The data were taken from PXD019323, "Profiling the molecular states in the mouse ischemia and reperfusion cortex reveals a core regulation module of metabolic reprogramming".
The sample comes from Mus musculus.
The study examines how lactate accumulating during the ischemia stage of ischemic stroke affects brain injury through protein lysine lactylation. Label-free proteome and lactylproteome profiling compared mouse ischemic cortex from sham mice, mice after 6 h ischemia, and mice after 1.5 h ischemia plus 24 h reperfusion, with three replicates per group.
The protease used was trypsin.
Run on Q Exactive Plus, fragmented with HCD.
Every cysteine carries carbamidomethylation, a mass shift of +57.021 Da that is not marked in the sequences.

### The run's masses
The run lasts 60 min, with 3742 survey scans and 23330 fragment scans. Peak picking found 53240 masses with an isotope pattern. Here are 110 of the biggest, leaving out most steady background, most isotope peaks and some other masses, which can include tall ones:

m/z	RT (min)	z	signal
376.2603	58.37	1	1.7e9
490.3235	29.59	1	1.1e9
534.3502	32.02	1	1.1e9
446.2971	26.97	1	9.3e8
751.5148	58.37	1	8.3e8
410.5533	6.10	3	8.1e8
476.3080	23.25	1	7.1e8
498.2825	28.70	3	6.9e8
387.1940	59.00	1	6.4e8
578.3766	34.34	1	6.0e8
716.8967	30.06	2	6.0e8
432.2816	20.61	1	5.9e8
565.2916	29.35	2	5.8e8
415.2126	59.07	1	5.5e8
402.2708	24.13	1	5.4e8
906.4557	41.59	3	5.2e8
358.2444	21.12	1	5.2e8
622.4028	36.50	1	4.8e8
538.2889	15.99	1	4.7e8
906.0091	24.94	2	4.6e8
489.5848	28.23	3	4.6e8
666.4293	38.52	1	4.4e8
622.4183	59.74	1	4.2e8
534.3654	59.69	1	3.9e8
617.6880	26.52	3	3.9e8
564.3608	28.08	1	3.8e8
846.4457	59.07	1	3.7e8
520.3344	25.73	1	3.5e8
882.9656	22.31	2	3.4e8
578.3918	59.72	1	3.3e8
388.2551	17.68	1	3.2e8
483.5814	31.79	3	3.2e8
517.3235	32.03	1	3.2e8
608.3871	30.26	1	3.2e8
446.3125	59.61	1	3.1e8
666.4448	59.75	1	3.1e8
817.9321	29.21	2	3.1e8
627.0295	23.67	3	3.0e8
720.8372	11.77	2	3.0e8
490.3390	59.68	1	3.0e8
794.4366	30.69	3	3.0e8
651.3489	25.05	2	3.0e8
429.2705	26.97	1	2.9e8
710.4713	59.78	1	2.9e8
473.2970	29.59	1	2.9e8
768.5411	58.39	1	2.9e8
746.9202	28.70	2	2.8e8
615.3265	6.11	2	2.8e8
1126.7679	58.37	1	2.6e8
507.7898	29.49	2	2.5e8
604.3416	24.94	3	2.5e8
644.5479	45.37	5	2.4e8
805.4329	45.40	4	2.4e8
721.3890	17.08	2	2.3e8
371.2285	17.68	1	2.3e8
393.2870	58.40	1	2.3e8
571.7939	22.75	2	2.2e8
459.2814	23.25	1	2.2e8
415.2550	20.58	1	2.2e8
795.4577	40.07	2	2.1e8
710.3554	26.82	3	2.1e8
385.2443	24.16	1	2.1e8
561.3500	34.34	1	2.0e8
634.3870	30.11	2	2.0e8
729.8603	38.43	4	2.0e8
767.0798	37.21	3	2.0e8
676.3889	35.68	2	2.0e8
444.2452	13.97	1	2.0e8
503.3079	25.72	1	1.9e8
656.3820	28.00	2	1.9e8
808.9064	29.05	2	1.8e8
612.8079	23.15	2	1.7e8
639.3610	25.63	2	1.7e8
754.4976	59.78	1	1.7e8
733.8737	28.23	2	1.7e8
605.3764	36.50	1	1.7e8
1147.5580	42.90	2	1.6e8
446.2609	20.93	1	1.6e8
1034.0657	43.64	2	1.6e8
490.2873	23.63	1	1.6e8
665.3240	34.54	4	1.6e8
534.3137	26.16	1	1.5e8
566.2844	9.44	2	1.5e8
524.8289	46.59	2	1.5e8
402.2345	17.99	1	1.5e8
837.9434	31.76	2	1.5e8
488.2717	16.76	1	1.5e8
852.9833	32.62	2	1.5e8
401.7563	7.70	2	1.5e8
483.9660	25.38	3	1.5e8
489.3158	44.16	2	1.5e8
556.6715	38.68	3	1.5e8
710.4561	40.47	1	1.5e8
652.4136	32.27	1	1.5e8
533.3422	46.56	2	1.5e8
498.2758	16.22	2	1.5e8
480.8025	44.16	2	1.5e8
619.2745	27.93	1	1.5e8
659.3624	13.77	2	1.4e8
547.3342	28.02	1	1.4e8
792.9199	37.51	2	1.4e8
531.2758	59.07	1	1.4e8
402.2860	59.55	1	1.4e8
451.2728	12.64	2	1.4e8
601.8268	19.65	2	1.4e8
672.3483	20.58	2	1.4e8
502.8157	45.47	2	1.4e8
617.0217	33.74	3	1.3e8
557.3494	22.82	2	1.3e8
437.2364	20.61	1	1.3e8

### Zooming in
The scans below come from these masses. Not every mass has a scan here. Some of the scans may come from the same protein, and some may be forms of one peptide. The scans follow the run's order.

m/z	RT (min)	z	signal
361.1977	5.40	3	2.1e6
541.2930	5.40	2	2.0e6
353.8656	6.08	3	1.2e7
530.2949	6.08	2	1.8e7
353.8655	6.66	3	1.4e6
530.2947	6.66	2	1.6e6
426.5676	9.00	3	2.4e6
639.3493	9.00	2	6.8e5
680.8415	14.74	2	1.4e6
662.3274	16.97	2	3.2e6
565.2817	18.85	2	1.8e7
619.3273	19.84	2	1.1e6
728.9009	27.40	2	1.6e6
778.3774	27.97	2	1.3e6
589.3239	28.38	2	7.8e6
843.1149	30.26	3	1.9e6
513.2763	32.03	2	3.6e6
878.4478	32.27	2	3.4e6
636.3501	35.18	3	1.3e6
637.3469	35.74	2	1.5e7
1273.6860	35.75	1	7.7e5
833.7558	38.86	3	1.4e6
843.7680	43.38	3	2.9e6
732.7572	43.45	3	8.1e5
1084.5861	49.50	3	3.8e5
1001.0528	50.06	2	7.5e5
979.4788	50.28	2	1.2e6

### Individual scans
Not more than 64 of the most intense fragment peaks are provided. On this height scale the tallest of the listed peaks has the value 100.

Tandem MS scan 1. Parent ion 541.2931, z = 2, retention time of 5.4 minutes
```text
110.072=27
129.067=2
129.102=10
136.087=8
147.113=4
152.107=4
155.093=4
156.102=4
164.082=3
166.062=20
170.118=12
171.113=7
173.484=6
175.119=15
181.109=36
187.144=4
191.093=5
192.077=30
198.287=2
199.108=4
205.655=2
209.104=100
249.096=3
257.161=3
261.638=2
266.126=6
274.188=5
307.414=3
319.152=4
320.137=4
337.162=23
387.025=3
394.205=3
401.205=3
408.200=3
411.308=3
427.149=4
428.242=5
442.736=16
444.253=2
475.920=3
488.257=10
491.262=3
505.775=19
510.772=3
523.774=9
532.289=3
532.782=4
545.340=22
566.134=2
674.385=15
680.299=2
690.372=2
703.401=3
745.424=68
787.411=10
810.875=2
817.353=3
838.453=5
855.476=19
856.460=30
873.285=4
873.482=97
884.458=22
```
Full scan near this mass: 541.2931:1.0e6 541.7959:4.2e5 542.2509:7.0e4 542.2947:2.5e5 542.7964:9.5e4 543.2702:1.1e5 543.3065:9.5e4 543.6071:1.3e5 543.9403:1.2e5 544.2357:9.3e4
Best hit: AHQAEGK[hydroxyisobutyryl]VR [0.85]
Peaks accounted for: b2 (209.104); y7 (873.482); y6 (745.424); a2 (181.109); y7-NH3 (856.460); immonium H (110.072); b3 (337.162); y4 (545.340); y8²⁺ (505.775); y7-H2O (855.476); y1 (175.119); y5 (674.385); internal HQ (266.126); y7-H2O²⁺ (428.242); y2 (274.188); b2-H2O (191.093); precursor-NH3²⁺ (532.782); b3-H2O (319.152); b3-NH3 (320.137); b4 (408.200); precursor-H2O²⁺ (532.289); y2-NH3 (257.161); internal EGK[hydroxyisobutyryl] (401.205)

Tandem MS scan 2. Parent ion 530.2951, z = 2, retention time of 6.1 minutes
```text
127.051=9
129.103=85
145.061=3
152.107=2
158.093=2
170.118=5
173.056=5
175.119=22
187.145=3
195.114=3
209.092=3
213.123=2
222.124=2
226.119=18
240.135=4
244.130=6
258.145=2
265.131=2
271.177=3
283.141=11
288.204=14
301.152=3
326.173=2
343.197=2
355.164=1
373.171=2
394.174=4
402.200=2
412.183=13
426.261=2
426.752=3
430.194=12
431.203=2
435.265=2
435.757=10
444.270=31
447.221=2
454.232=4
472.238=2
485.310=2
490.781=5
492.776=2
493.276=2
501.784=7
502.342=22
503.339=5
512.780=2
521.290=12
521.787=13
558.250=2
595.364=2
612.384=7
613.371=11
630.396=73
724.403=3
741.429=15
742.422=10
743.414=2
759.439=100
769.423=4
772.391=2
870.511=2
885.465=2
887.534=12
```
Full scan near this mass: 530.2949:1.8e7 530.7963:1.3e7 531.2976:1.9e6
Best hit: GDKEQK[hydroxyisobutyryl]LR [0.90]
Peaks accounted for: y5 (759.439); y4 (630.396); y6²⁺ (444.270); y1 (175.119); y3 (502.342); y5-H2O (741.429); y2 (288.204); precursor-NH3²⁺ (521.787); b4-H2O (412.183); b4 (430.194); precursor-H2O²⁺ (521.290); y6 (887.534); b3-H2O (283.141); y4-NH3 (613.371); y6-NH3²⁺ (435.757); y7²⁺ (501.784); y4-H2O (612.384); internal DK (244.130); b2 (173.056); internal KE-H2O (240.135); internal EQK[hydroxyisobutyryl]-H2O (454.232); y2-NH3 (271.177); a2 (145.061); b3 (301.152); y1-NH3 (158.093); b5 (558.250); y3-NH3 (485.310); internal EQK[hydroxyisobutyryl] (472.238); y7-NH3²⁺ (493.276); internal QK[hydroxyisobutyryl] (343.197); b6 (772.391); internal KE (258.145); y7-H2O²⁺ (492.776); y6-NH3 (870.511); internal DKE (373.171); a4 (402.200); y6-H2O²⁺ (435.265); b7 (885.465); internal DKE-H2O (355.164)

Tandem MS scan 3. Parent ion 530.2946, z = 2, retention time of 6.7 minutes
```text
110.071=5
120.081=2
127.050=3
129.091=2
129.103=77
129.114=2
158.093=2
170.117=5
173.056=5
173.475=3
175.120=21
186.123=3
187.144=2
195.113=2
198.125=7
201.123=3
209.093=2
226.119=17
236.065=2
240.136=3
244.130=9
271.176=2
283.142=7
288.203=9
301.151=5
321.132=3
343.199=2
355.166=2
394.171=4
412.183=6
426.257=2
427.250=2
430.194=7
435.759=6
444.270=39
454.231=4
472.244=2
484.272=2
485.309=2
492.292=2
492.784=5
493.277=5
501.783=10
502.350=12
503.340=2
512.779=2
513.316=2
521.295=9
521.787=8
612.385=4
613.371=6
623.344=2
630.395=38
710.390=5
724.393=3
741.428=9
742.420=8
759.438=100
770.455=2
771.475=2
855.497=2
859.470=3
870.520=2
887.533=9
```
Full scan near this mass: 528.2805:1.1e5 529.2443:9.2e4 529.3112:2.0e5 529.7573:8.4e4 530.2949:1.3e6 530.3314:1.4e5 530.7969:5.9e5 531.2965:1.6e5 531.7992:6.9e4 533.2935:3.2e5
Same precursor as scan 2. Recurring here: that scan's b4, y1, y2, y4, y5, y6, y6²⁺ and y7²⁺.
Best hit: GDKEQK[hydroxyisobutyryl]LR [0.90]
Peaks accounted for: y5 (759.438); y6²⁺ (444.270); y4 (630.395); y1 (175.120); y7²⁺ (501.783); y2 (288.203); y6 (887.533); internal DK (244.130); y5-H2O (741.428); precursor-H2O²⁺ (521.295); b4 (430.194); b3-H2O (283.142); y6-NH3²⁺ (435.759); b4-H2O (412.183); y4-NH3 (613.371); b2 (173.056); b3 (301.151); internal EQK[hydroxyisobutyryl]-H2O (454.231); y4-H2O (612.385); y3-NH3 (485.309); y1-NH3 (158.093); immonium R (129.114); y2-NH3 (271.176); internal EQK[hydroxyisobutyryl] (472.244); internal QK[hydroxyisobutyryl] (343.199)

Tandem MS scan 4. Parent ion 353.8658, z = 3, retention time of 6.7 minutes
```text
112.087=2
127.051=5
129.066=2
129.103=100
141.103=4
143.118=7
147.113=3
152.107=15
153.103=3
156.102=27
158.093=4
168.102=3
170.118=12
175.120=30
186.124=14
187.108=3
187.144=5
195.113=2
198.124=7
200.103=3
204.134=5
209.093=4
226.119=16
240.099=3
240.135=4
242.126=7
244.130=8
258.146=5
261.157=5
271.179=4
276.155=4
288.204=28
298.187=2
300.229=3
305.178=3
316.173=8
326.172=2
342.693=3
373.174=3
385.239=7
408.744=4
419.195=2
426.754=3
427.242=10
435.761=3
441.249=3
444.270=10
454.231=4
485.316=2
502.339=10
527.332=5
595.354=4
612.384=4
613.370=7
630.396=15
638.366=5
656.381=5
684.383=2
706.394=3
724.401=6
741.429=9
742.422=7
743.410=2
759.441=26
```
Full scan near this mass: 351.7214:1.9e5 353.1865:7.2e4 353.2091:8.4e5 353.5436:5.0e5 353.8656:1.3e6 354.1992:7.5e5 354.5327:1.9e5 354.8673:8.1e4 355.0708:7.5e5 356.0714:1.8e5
Same neutral mass as scan 2, at another charge. The peaks in common include scan 2's y1, y2, y3, y4, y5 and y6²⁺.
Best hit: GDKEQK[hydroxyisobutyryl]LR [0.90]
Peaks accounted for: y1 (175.120); y2 (288.204); y5 (759.441); y4 (630.396); y3 (502.339); y6²⁺ (444.270); y5-H2O (741.429); y4-NH3 (613.370); y1-NH3 (158.093); y4-H2O (612.384); y2-NH3 (271.179); y6-NH3²⁺ (435.761); internal DKE (373.174); immonium R-NH3 (112.087)

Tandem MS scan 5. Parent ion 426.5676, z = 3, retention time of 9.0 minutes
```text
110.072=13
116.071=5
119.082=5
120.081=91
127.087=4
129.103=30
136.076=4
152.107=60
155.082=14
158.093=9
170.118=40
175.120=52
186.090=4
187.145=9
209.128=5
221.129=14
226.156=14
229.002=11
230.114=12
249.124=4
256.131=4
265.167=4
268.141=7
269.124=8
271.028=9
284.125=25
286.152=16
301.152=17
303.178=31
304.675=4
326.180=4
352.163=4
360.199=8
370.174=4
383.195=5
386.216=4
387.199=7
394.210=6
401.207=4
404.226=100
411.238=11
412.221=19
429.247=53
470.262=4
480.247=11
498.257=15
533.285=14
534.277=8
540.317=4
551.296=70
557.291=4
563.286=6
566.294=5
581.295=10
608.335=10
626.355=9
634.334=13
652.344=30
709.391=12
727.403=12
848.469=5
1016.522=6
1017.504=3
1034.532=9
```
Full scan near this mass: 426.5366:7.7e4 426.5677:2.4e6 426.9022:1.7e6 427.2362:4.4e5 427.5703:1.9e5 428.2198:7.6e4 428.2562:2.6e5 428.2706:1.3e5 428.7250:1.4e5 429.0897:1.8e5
Best hit: KPGEK[hydroxyisobutyryl]TFTQR [0.90]
Peaks accounted for: y3 (404.226); immonium F (120.081); y4 (551.296); y1 (175.120); y2 (303.178); y5 (652.344); internal PGE (284.125); b4 (412.221); y2-NH3 (286.152); internal PGEK[hydroxyisobutyryl] (498.257); b2 (226.156); internal PG (155.082); internal TF-CO (221.129); y4-H2O (533.285); y5-H2O (634.334); internal TQ (230.114); b6-H2O (709.391); b6 (727.403); b5 (626.355); y8-H2O (1034.532); y1-NH3 (158.093); y3-NH3 (387.199); b4-H2O (394.210); y6-H2O (848.469); internal GEK[hydroxyisobutyryl]-H2O (383.195); b2-NH3 (209.128); y9-H2O²⁺ (566.294); b3-H2O (265.167); y3-H2O (386.216); internal GEK[hydroxyisobutyryl] (401.207); internal PG-CO (127.087); internal TF (249.124); b5-H2O²⁺ (304.675)

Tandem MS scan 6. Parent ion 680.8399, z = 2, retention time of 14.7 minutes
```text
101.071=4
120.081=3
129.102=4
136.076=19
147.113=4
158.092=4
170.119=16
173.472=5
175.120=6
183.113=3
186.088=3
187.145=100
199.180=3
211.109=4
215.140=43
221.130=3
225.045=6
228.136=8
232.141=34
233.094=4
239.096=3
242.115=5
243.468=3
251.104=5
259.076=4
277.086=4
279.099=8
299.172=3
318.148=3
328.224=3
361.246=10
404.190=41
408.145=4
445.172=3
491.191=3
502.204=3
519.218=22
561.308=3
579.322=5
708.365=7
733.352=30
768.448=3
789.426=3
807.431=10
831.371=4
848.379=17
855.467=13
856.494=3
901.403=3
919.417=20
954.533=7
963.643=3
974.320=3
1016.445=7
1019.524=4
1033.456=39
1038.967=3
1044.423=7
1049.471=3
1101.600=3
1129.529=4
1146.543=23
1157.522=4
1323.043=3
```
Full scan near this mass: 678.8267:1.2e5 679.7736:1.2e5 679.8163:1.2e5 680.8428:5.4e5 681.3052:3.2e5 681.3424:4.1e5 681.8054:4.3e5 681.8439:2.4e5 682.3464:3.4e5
Best hit: TIINADK[hydroxyisobutyryl]DGDGR [0.90]
Peaks accounted for: a2 (187.145); b2 (215.140); y4 (404.190); y9 (1033.456); y2 (232.141); y6 (733.352); y10 (1146.543); y5 (519.218); y8 (919.417); y7 (848.379); internal IN (228.136); y1 (175.120); b10 (1129.529); y1-NH3 (158.092); b3 (328.224); internal NA (186.088); internal INA (299.172); y8-H2O (901.403)

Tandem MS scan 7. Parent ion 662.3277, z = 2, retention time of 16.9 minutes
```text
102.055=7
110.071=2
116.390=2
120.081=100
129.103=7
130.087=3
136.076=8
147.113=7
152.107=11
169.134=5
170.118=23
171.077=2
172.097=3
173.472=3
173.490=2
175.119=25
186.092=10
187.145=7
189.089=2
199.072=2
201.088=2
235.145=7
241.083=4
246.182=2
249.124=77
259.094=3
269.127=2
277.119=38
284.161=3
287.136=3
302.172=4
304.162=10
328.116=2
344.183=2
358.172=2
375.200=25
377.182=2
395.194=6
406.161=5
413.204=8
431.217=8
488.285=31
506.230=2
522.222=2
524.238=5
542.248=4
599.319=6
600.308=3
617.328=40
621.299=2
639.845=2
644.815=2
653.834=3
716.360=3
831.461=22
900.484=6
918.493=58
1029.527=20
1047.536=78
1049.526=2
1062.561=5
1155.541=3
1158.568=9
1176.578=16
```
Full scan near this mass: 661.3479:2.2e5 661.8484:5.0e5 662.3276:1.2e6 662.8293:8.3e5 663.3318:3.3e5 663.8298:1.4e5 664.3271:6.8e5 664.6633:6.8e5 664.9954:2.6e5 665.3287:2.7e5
Best hit: FEESK[hydroxyisobutyryl]ELAER [0.90]
Peaks accounted for: immonium F (120.081); y8 (1047.536); a2 (249.124); y7 (918.493); y5 (617.328); b2 (277.119); y4 (488.285); y1 (175.119); y3 (375.200); y6 (831.461); y8-H2O (1029.527); y9 (1176.578); y2 (304.162); y9-H2O (1158.568); internal ESK[hydroxyisobutyryl] (431.217); internal ESK[hydroxyisobutyryl]-H2O (413.204); immonium E (102.055); y7-H2O (900.484); y5-H2O (599.319); b3 (406.161); internal SK[hydroxyisobutyryl] (302.172); internal EE-H2O (241.083); internal EE (259.094); y2-NH3 (287.136); internal SK[hydroxyisobutyryl]-H2O (284.161); internal K[hydroxyisobutyryl]E (344.183); y3-NH3 (358.172); internal AE (201.088)

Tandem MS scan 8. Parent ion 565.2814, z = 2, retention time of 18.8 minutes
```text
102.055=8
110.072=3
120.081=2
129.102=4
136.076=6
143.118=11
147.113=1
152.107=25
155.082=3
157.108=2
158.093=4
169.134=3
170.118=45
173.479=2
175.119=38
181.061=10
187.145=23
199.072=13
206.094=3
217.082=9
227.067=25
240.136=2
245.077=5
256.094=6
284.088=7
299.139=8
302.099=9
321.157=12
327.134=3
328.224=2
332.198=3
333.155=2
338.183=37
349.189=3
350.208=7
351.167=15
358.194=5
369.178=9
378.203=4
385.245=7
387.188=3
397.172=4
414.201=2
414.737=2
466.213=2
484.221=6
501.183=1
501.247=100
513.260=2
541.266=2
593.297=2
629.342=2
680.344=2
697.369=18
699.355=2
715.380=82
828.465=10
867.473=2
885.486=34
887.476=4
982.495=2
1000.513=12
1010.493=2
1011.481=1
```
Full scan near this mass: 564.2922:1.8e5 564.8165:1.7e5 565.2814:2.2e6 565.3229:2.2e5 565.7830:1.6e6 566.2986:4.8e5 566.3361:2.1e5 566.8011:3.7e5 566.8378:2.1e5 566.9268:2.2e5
Best hit: EDGLK[hydroxyisobutyryl]YYR [0.90]
Peaks accounted for: y3 (501.247); y4 (715.380); y1 (175.119); y2 (338.183); y6 (885.486); b2-H2O (227.067); y4-H2O (697.369); y7 (1000.513); y2-NH3 (321.157); y5 (828.465); b3 (302.099); a2 (217.082); internal YY-CO (299.139); a1 (102.055); internal K[hydroxyisobutyryl]Y-CO (350.208); b3-H2O (284.088); internal GLK[hydroxyisobutyryl] (385.245); y3-NH3 (484.221); immonium Y (136.076); b2 (245.077); y4²⁺ (358.194); y1-NH3 (158.093); internal K[hydroxyisobutyryl]Y (378.203); b4-H2O (397.172); internal YY (327.134); internal K[hydroxyisobutyryl]YY (541.266); y1-H2O (157.108); y7-H2O (982.495); internal LK[hydroxyisobutyryl] (328.224); y5²⁺ (414.737)

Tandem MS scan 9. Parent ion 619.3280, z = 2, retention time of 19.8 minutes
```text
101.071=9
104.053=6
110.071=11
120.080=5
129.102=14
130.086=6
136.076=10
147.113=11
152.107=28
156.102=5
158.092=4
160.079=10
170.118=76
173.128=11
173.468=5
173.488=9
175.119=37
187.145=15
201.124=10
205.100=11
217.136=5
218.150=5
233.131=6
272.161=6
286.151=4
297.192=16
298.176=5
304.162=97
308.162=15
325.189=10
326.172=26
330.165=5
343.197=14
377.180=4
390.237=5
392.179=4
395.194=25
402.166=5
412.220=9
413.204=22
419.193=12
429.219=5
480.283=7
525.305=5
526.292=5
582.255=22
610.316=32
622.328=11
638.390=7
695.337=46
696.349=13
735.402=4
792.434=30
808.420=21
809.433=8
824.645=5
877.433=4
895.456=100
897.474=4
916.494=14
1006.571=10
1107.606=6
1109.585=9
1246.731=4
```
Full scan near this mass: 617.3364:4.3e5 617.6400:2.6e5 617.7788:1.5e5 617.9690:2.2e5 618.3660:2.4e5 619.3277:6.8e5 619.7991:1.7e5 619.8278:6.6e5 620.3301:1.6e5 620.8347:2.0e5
Best hit: QK[hydroxyisobutyryl]SILYDER [0.90]
Peaks accounted for: y7 (895.456); y2 (304.162); y5 (695.337); y1 (175.119); precursor-H2O²⁺ (610.316); b2-NH3 (326.172); b3-NH3 (413.204); y4 (582.255); y6 (808.420); b2 (343.197); y3 (419.193); internal SI-CO (173.128); internal SI (201.124); immonium Y (136.076); b2-H2O (325.189); a1 (101.071); y8 (1109.585); b3-H2O (412.220); b5-H2O (638.390); b4²⁺ (272.161); b4-H2O (525.305); y3-NH3 (402.166); internal ILY (390.237); b4-NH3 (526.292); y1-NH3 (158.092); y2-H2O (286.151)

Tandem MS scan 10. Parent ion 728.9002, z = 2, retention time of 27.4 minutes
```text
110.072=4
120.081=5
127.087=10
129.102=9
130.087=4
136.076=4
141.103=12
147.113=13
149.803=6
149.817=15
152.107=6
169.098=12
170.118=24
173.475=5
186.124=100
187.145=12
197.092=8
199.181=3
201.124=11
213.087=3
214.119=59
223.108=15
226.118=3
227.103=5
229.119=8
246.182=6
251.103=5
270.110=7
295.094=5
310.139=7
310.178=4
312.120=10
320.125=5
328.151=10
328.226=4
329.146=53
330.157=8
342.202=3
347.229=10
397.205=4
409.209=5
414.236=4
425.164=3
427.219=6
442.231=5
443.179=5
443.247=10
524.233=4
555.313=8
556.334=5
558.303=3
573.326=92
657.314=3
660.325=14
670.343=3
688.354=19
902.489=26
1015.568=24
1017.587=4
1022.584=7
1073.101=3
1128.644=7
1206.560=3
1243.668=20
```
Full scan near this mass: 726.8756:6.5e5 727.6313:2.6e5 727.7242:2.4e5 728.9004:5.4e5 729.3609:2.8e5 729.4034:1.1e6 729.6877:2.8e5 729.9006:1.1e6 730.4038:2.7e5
Best hit: NVDILK[hydroxyisobutyryl]DPETVK [0.90]
Peaks accounted for: a2 (186.124); y5 (573.326); b2 (214.119); b3 (329.146); y7 (902.489); y8 (1015.568); y10 (1243.668); y6 (688.354); y1 (147.113); internal TV (201.124); b3-NH3 (312.120); y3 (347.229); internal PET (328.151); y1-H2O (129.102); b5 (555.313); b2-NH3 (197.092); internal DI (229.119); internal PET-H2O (310.139); y9 (1128.644); internal K[hydroxyisobutyryl]DP (427.219); y2 (246.182); internal DPET (443.179); b4 (442.231); internal DILK[hydroxyisobutyryl] (556.334); internal PE (227.103); y1-NH3 (130.087); internal LK[hydroxyisobutyryl] (328.226); a4 (414.236); internal DP (213.087); y6-H2O (670.343); internal DIL (342.202)

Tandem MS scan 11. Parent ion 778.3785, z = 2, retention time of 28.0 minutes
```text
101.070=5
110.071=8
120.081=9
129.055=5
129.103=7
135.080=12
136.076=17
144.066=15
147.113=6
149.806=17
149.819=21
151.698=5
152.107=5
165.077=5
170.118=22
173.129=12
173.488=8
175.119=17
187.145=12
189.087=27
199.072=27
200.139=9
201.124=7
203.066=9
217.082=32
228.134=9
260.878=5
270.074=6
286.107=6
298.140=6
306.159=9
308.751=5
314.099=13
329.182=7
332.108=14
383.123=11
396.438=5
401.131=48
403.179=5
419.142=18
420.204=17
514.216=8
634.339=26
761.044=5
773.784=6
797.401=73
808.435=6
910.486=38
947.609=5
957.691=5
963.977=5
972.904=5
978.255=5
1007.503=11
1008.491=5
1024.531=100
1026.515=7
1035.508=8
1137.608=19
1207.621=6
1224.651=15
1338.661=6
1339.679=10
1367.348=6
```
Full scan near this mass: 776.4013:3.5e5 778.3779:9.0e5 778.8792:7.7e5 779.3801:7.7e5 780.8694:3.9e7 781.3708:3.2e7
Best hit: DTDSINLYK[hydroxyisobutyryl]NMR [0.90]
Peaks accounted for: y7 (1024.531); y5 (797.401); b4-H2O (401.131); y6 (910.486); b2 (217.082); a2 (189.087); b2-H2O (199.072); y4 (634.339); y8 (1137.608); b4 (419.142); immonium Y (136.076); y1 (175.119); y3 (420.204); y9 (1224.651); b3 (332.108); b3-H2O (314.099); internal SI-CO (173.129); y7-NH3 (1007.503); y10 (1339.679); y2 (306.159); internal IN-CO (200.139); internal DS (203.066); internal IN (228.134); b5-H2O (514.216); internal K[hydroxyisobutyryl]N (329.182); internal SI (201.124); y9-NH3 (1207.621); y3-NH3 (403.179)

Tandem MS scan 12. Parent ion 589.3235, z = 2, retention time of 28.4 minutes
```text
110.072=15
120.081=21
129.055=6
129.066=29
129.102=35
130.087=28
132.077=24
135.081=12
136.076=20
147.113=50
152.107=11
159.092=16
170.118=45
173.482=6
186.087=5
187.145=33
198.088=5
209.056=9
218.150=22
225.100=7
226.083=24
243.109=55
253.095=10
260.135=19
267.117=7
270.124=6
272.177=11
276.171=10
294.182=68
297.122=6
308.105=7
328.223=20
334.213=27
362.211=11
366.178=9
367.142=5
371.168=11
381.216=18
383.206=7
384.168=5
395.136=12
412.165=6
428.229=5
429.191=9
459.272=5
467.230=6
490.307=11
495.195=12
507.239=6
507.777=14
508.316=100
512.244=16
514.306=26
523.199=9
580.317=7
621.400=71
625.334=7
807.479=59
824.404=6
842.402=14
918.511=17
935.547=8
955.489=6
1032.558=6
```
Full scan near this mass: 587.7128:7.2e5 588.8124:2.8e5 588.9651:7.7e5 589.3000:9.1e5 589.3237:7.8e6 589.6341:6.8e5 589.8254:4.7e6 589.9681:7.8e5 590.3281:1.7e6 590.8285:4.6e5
Best hit: GANQWIK[hydroxyisobutyryl]FK [0.90]
Peaks accounted for: y3 (508.316); y4 (621.400); y2 (294.182); y5 (807.479); b3 (243.109); y1 (147.113); y1-H2O (129.102); b2 (129.066); y1-NH3 (130.087); internal K[hydroxyisobutyryl]F-CO (334.213); internal WIK[hydroxyisobutyryl] (514.306); b3-NH3 (226.083); immonium F (120.081); internal IK[hydroxyisobutyryl] (328.223); y6-NH3 (918.511); immonium W (159.092); b4 (371.168); internal K[hydroxyisobutyryl]F (362.211); y3-H2O (490.307); y2-H2O (276.171); internal NQW (429.191); y6 (935.547); b3-H2O (225.100); precursor-H2O²⁺ (580.317); y7-NH3 (1032.558); internal AN (186.087); internal QWI (428.229)

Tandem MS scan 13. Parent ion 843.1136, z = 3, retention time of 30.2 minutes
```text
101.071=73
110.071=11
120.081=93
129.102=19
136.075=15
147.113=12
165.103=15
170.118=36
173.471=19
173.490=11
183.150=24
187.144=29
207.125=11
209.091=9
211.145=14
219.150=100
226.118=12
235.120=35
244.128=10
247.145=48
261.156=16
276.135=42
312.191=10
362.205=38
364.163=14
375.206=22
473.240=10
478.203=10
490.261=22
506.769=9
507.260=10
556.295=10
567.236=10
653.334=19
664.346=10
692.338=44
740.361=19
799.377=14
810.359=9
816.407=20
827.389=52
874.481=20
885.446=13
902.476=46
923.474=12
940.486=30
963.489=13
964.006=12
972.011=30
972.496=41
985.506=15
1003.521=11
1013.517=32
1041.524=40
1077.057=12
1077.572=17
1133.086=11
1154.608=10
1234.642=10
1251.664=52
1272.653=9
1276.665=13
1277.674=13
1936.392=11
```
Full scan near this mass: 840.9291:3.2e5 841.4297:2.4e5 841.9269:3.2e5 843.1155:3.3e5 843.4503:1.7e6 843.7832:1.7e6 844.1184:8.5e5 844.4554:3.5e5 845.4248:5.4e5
Best hit: VFQPLPHENK[hydroxyisobutyryl]PLTLSSYQTNK [0.90]
Peaks accounted for: a2 (219.150); immonium F (120.081); immonium Q (101.071); y11 (1251.664); y7 (827.389); b2 (247.145); internal PHENK[hydroxyisobutyryl] (692.338); internal FQ (276.135); y9 (1041.524); y3 (362.205); internal PH (235.120); y8 (940.486); y16²⁺ (972.011); internal PL-CO (183.150); y4 (490.261); b3 (375.206); y6 (740.361); y1-H2O (129.102); y5 (653.334); y2 (261.156); immonium Y (136.075); internal PL (211.145); internal PHE (364.163); y16-NH3²⁺ (963.489); b10 isotope (1277.674); b10 (1276.665); y18²⁺ (1077.057); y1 (147.113); y15²⁺ (923.474); internal QP (226.118); immonium H (110.071); internal PH-CO (207.125); internal PHEN (478.203); internal K[hydroxyisobutyryl]P (312.191); y4-NH3 (473.240); y2-NH3 (244.128); y10 (1154.608); y11-NH3 (1234.642); y7-NH3 (810.359)

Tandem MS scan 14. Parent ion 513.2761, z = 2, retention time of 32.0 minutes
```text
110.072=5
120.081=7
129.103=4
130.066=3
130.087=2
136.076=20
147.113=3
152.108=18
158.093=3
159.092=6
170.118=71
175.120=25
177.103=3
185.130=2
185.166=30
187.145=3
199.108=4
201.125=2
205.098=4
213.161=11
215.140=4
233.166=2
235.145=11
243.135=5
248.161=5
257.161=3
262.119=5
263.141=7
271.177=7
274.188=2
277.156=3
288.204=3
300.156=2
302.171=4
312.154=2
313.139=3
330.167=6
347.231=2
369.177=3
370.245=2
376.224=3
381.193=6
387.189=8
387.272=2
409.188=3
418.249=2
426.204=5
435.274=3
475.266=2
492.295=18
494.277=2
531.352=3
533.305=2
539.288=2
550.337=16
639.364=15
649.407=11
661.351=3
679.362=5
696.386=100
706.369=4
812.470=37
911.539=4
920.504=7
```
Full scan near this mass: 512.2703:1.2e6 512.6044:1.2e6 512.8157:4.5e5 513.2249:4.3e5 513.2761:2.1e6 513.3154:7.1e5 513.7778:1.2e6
Best hit: DK[hydroxyisobutyryl]GFGFIR [0.90]
Peaks accounted for: y6 (696.386); y1 (175.120); y4 (492.295); y5 (639.364); b3 (387.189); y2-NH3 (271.177); immonium F (120.081); b2 (330.167); internal GFG (262.119); y6-NH3 (679.362); a2 (302.171); y2 (288.204); internal GFGF (409.188); b2-NH3 (313.139); b3-H2O (369.177); y1-NH3 (158.093); y3 (435.274); b2-H2O (312.154); y4-NH3 (475.266); y3-NH3 (418.249)

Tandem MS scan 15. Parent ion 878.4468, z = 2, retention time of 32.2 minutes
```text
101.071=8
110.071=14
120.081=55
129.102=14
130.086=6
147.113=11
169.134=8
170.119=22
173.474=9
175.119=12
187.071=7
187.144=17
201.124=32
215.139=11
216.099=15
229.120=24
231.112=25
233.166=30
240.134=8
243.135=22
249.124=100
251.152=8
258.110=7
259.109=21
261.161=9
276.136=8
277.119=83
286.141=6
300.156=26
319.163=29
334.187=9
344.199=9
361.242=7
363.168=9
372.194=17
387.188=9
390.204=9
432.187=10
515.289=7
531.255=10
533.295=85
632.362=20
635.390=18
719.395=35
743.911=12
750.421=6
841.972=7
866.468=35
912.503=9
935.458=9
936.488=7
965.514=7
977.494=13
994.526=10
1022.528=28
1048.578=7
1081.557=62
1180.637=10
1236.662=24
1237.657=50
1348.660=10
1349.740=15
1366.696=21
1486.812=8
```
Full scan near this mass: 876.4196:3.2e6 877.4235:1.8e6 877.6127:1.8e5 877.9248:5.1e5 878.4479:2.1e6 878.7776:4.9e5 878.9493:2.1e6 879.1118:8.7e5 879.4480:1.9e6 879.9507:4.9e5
Best hit: EFIEGVSQFSVK[hydroxyisobutyryl]GDK [0.90]
Peaks accounted for: a2 (249.124); y4 (533.295); b2 (277.119); y9 (1081.557); immonium F (120.081); y11 (1237.657); y7 (866.468); y6 (719.395); internal FI-CO (233.166); y3 (319.163); internal IEG (300.156); internal IE (243.135); y12 (1366.696); b2-H2O (259.109); y5 (632.362); b3-H2O (372.194); internal SQ (216.099); y1-H2O (129.102); y8-NH3 (977.494); y1 (147.113); internal IE-CO (215.139); y10 (1180.637); y12-H2O (1348.660); y8 (994.526); b3 (390.204); internal SQF (363.168); internal FI (261.161); internal K[hydroxyisobutyryl]GD (387.188); internal QF (276.136); immonium Q (101.071); internal EG (187.071); y4-H2O (515.289); internal EGV (286.141); y1-NH3 (130.086)

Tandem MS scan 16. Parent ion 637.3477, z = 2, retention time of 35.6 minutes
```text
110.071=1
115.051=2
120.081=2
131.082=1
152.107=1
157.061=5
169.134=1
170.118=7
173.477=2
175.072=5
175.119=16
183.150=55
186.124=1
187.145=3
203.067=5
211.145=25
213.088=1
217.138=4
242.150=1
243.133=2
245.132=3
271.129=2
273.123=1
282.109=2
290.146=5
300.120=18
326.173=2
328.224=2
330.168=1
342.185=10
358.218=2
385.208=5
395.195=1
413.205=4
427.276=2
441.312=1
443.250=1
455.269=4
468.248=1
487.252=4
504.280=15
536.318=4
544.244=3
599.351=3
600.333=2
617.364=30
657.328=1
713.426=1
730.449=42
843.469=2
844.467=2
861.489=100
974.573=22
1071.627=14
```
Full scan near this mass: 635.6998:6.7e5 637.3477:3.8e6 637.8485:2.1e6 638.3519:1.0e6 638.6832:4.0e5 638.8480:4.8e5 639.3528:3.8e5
Best hit: SDPIMLLK[hydroxyisobutyryl]DR [0.90]
Peaks accounted for: y6 (861.489); internal PI-CO (183.150); y5 (730.449); y4 (617.364); internal PI (211.145); y7 (974.573); b3 (300.120); y1 (175.119); y3 (504.280); y8 (1071.627); internal PIM (342.185); b2 (203.067); a2 (175.072); y2 (290.146); a4 (385.208); y3-NH3 (487.252); b4 (413.205); y8²⁺ (536.318); internal PIML (455.269); internal IM-CO (217.138); internal IM (245.132); y4-H2O (599.351); b5 (544.244); internal LK[hydroxyisobutyryl] (328.224); y6-NH3 (844.467); internal DPI (326.173); y4-NH3 (600.333); internal IML (358.218); b3-H2O (282.109); b6 (657.328); internal K[hydroxyisobutyryl]D (330.168); y5-NH3 (713.426); internal DP (213.088); y2-NH3 (273.123); b4-H2O (395.195); internal LK[hydroxyisobutyryl]D (443.250); internal LLK[hydroxyisobutyryl] (441.312)

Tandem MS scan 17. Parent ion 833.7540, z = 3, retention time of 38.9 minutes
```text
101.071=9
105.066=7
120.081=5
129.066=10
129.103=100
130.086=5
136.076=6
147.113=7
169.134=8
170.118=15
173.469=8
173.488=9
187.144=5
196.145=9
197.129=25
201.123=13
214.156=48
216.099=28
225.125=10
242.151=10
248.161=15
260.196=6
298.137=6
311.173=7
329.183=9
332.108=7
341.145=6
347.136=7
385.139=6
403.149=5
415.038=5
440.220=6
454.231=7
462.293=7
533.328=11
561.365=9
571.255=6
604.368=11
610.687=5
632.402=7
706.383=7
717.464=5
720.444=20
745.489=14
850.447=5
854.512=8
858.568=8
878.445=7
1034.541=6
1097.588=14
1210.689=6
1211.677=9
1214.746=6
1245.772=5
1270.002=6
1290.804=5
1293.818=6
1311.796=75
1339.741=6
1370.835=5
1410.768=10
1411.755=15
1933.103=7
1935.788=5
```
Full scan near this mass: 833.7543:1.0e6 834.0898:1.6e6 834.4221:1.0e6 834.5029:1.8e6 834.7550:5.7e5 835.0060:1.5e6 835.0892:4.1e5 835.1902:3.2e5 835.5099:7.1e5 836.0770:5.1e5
Best hit: QISQMADDTVAELDQHLAAK[hydroxyisobutyryl]TK [0.90]
Peaks accounted for: y1-H2O (129.103); a2 (214.156); y2 (248.161); y9 (1097.588); y5 (604.368); y4 (533.328); b2-NH3 (225.125); y12 (1410.768); b2 (242.151); a1 (101.071); b3 (329.183); y7 (854.512); y3 (462.293); y1 (147.113); internal DDT (332.108); b3-H2O (311.173); b4-NH3 (440.220); b5-NH3 (571.255); y10 (1210.689); y11 (1339.741); y6 (717.464); internal ADDT (403.149); y1-NH3 (130.086)

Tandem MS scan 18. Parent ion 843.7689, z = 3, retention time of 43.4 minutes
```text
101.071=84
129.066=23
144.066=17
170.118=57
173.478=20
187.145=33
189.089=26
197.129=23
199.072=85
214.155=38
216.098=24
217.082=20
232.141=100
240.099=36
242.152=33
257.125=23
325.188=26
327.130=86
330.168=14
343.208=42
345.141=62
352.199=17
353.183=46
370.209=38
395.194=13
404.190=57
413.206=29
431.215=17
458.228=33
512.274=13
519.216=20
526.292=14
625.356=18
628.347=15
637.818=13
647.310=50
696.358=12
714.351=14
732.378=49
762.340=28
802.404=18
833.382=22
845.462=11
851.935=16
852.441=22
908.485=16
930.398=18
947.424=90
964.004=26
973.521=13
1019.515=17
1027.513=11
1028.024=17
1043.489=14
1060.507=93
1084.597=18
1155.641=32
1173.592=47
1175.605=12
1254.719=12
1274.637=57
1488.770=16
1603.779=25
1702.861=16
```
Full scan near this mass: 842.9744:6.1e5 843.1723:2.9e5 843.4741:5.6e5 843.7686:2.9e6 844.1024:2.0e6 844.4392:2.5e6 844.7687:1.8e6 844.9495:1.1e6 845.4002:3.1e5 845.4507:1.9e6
Compared with scan 6, the neutral mass is about 1168.62 Da heavier. The peaks in common include scan 6's y2, y4 and y5.
Best hit: DTQLQQIVDK[hydroxyisobutyryl]TIINADKDGDGR [0.90]
Peaks accounted for: y2 (232.141); y10 (1060.507); y9 (947.424); b3-H2O (327.130); b2-H2O (199.072); immonium Q (101.071); b3 (345.141); y12 (1274.637); y4 (404.190); y6 (647.310); y11 (1173.592); internal QL-CO (214.155); internal QLQ (370.209); internal QL (242.152); b4 (458.228); internal DK[hydroxyisobutyryl]T-H2O (413.206); y7 (762.340); a2 (189.089); y17-NH3²⁺ (964.004); y14 (1603.779); internal QQ (257.125); y8 (833.382); y15²⁺ isotope (852.441); y5 (519.216); b2 (217.082); y14²⁺ (802.404); y9-NH3 (930.398); internal DK[hydroxyisobutyryl]T (431.215); y18-NH3²⁺ (1028.024); y15²⁺ (851.935); y13 (1488.770); y16²⁺ (908.485); y15 (1702.861); y10-NH3 (1043.489); internal DK[hydroxyisobutyryl] (330.168); b6 (714.351); y12²⁺ (637.818)

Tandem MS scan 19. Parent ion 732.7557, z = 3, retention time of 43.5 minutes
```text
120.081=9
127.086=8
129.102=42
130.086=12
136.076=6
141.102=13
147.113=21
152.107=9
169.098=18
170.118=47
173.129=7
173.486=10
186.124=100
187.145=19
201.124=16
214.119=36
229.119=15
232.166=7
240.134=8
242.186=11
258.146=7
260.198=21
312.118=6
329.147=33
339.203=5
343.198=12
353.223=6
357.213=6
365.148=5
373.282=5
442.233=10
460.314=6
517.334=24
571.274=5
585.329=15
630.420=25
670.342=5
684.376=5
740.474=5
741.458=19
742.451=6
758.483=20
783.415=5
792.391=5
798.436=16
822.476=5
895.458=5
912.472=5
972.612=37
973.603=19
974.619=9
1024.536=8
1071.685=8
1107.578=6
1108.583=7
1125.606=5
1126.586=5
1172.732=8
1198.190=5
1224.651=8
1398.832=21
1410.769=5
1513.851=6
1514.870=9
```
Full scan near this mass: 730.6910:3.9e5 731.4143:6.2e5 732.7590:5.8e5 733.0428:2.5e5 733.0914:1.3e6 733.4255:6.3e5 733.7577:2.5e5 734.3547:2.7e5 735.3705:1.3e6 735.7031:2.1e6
Compared with scan 10, the neutral mass is about 739.46 Da heavier. Shared peaks include that scan's b2, b3, b4 and y1.
Best hit: NVDILKDPETVK[hydroxyisobutyryl]QLGSILK [0.90]
Peaks accounted for: a2 (186.124); y1-H2O (129.102); y8 (972.612); b2 (214.119); b3 (329.147); y6 (630.420); y5 (517.334); y2 (260.198); y12 (1398.832); y1 (147.113); y7 (758.483); y3²⁺ (187.145); y7-NH3 (741.458); internal TV (201.124); b7 (798.436); internal DI (229.119); y1-NH3 (130.086); internal K[hydroxyisobutyryl]Q (343.198); y2-H2O (242.186); b4 (442.233); y9 (1071.685); b11 (1224.651); internal LGS-H2O (240.134); b9 (1024.536); y10 (1172.732); internal LGS (258.146); b10-H2O isotope (1108.583); internal TV-CO (173.129); b10-H2O (1107.578); y4 (460.314); b3-NH3 (312.118); internal LKD (357.213); y13 (1513.851); y3 (373.282); y7-H2O (740.474)

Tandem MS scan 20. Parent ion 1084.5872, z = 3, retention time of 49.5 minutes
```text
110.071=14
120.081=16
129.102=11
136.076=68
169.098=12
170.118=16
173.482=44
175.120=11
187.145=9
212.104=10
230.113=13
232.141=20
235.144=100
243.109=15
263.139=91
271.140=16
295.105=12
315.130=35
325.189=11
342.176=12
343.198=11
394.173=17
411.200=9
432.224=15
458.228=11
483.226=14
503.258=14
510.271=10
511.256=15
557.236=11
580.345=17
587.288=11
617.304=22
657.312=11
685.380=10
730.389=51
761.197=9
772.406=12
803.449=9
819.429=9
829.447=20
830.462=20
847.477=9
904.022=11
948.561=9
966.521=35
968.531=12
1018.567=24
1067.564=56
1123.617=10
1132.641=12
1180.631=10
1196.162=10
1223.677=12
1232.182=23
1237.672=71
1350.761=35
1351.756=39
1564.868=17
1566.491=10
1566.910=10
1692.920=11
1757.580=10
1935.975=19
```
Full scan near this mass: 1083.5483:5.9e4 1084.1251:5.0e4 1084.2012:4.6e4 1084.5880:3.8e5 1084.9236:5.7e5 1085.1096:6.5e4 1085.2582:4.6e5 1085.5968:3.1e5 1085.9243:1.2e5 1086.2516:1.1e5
Best hit: VYVGNASVAQDITQLQK[hydroxyisobutyryl]LGITHVLNAAEGR [0.90]
Peaks accounted for: a2 (235.144); b2 (263.139); y12 (1237.672); immonium Y (136.076); y10 (1067.564); y7 (730.389); y13 isotope (1351.756); internal AQD (315.130); y13 (1350.761); y9 (966.521); y6 (617.304); y2 (232.141); y8 (829.447); y14 (1564.868); internal VGN (271.140); y4 (432.224); internal GNA (243.109); y5 (503.258); immonium H (110.071); internal TQ (230.113); internal VGNA (342.176); b8-H2O (772.406); y1 (175.120); internal QDIT (458.228); internal QK[hydroxyisobutyryl] (343.198); y15 (1692.920); b6-NH3 (587.288); internal TQ-H2O (212.104); y20-NH3²⁺ (1123.617); y21²⁺ (1196.162); y11 (1180.631)

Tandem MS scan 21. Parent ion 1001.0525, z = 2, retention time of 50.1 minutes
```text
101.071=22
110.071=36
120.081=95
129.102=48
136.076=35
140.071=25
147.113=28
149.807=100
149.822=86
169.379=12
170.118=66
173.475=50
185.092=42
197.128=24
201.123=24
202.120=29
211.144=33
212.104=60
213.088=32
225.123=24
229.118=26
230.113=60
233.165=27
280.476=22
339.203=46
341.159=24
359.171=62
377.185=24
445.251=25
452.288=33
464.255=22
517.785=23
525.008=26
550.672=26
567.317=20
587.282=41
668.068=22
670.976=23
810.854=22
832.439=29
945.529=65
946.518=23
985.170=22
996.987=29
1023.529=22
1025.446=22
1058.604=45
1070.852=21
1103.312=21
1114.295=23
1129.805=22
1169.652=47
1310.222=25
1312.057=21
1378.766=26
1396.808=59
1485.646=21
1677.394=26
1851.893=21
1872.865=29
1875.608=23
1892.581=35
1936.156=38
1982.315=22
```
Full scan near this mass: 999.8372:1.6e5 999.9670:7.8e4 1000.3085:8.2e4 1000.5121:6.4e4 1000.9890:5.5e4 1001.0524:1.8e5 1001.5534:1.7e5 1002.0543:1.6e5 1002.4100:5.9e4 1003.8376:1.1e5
Best hit: QTFIDPLQLLQDK[hydroxyisobutyryl]DLK [0.35]
Peaks accounted for: immonium F (120.081); y7 (945.529); b3-H2O (359.171); b2-H2O (212.104); b2 (230.113); y11 (1396.808); y1-H2O (129.102); b10 (1169.652); internal PLQ (339.203); y8 (1058.604); b5-H2O (587.282); internal PLQL (452.288); b2-NH3 (213.088); y6 (832.439); a2 (202.120); y1 (147.113); b3 (377.185); a1 (101.071)

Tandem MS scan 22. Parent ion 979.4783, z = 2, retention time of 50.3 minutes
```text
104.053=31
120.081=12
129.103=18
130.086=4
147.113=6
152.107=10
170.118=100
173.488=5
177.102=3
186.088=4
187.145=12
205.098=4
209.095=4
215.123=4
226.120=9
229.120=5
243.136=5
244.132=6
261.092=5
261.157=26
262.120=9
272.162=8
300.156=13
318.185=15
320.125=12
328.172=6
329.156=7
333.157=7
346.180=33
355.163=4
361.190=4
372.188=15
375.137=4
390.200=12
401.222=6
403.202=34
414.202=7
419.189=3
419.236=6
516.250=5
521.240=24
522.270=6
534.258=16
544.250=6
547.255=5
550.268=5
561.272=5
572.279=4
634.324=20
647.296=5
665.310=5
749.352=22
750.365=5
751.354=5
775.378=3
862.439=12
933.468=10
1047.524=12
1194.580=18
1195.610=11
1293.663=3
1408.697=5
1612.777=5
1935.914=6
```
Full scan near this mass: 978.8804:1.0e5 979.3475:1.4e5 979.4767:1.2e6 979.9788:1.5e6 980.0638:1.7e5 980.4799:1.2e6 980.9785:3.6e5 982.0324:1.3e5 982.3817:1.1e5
Best hit: MK[hydroxyisobutyryl]GFDVFNALDLMENK [0.90]
Peaks accounted for: b3 (403.202); b2 (346.180); immonium M (104.053); y2 (261.157); y4 (521.240); y6 (749.352); y5 (634.324); y1-H2O (129.103); y10 (1194.580); internal K[hydroxyisobutyryl]GFD (534.258); a2 (318.185); y3-H2O (372.188); internal ALD (300.156); y7 (862.439); internal GFD (320.125); y3 (390.200); y9 (1047.524); immonium F (120.081); y8 (933.468); internal FN (262.120); internal K[hydroxyisobutyryl]G (272.162); internal NALD (414.202); b2-NH3 (329.156); internal FNA (333.157); y2-NH3 (244.132); y1 (147.113); b2-H2O (328.172); b4 (550.268); y12 (1408.697); y14 (1612.777); b5-H2O (647.296); internal LD (229.120); internal ME (261.092); internal NA (186.088); y1-NH3 (130.086); internal MEN (375.137); internal VFN (361.190); internal GF (205.098); y11 (1293.663); internal GF-CO (177.102)

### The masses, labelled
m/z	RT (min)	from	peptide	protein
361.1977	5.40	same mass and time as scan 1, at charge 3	AHQAEGK[hydroxyisobutyryl]VR	Prdx5
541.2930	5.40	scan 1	AHQAEGK[hydroxyisobutyryl]VR	Prdx5
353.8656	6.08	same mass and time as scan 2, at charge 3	GDKEQK[hydroxyisobutyryl]LR	Ppp3r1
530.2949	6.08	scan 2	GDKEQK[hydroxyisobutyryl]LR	Ppp3r1
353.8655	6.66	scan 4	GDKEQK[hydroxyisobutyryl]LR	Ppp3r1
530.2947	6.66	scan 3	GDKEQK[hydroxyisobutyryl]LR	Ppp3r1
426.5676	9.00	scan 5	KPGEK[hydroxyisobutyryl]TFTQR	Nono
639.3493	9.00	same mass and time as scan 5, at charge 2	KPGEK[hydroxyisobutyryl]TFTQR	Nono
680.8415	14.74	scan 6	TIINADK[hydroxyisobutyryl]DGDGR	Ppp3r1
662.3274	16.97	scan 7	FEESK[hydroxyisobutyryl]ELAER	Sh3gl3
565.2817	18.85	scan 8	EDGLK[hydroxyisobutyryl]YYR	Pdha1
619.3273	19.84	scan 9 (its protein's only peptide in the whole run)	QK[hydroxyisobutyryl]SILYDER	Psma2 (rests on one peptide)
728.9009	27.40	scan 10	NVDILK[hydroxyisobutyryl]DPETVK	Xpo1
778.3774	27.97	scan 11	DTDSINLYK[hydroxyisobutyryl]NMR	Xpo1
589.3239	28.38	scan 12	GANQWIK[hydroxyisobutyryl]FK	Pdha1
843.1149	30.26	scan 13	VFQPLPHENK[hydroxyisobutyryl]PLTLSSYQTNK	Cstb
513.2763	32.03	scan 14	DK[hydroxyisobutyryl]GFGFIR	Nono
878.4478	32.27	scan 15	EFIEGVSQFSVK[hydroxyisobutyryl]GDK	Ppp3r1
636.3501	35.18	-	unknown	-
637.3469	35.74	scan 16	SDPIMLLK[hydroxyisobutyryl]DR	Pdha1
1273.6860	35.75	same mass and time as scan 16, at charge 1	SDPIMLLK[hydroxyisobutyryl]DR	Pdha1
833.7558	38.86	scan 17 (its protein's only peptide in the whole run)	QISQMADDTVAELDQHLAAK[hydroxyisobutyryl]TK	Mrrf (rests on one peptide)
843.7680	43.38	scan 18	DTQLQQIVDK[hydroxyisobutyryl]TIINADKDGDGR	Ppp3r1
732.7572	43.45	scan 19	NVDILKDPETVK[hydroxyisobutyryl]QLGSILK	Xpo1
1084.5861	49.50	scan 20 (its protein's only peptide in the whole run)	VYVGNASVAQDITQLQK[hydroxyisobutyryl]LGITHVLNAAEGR	Dusp3 (rests on one peptide)
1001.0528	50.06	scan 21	QTFIDPLQLLQDK[hydroxyisobutyryl]DLK (only a guess)	Sh3gl3, if the peptide is right
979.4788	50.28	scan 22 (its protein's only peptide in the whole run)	MK[hydroxyisobutyryl]GFDVFNALDLMENK	Nmt1 (rests on one peptide)

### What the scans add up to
- Scans 2, 3, 4, 6, 15 and 18: 4 peptides of Calcineurin subunit B type 1 (Ppp3r1, Q63810). These scans cover residues 74-93 and 126-147 of its 170 residues.
- Scans 5 and 14: 2 peptides of Non-POU domain-containing octamer-binding protein (Nono, Q99K48). These scans cover residues 66-75 and 110-117 of its 473 residues.
- Scans 8, 12 and 16: 3 peptides of Pyruvate dehydrogenase E1 component subunit alpha, somatic form, mitochondrial (Pdha1, P35486). These scans cover residues 59-66, 314-323 and 379-387 of its 390 residues.
- Scans 10, 11 and 19: 3 peptides of Exportin-1 (Xpo1, Q6P5F9). These scans cover residues 447-458 and 675-693 of its 1071 residues.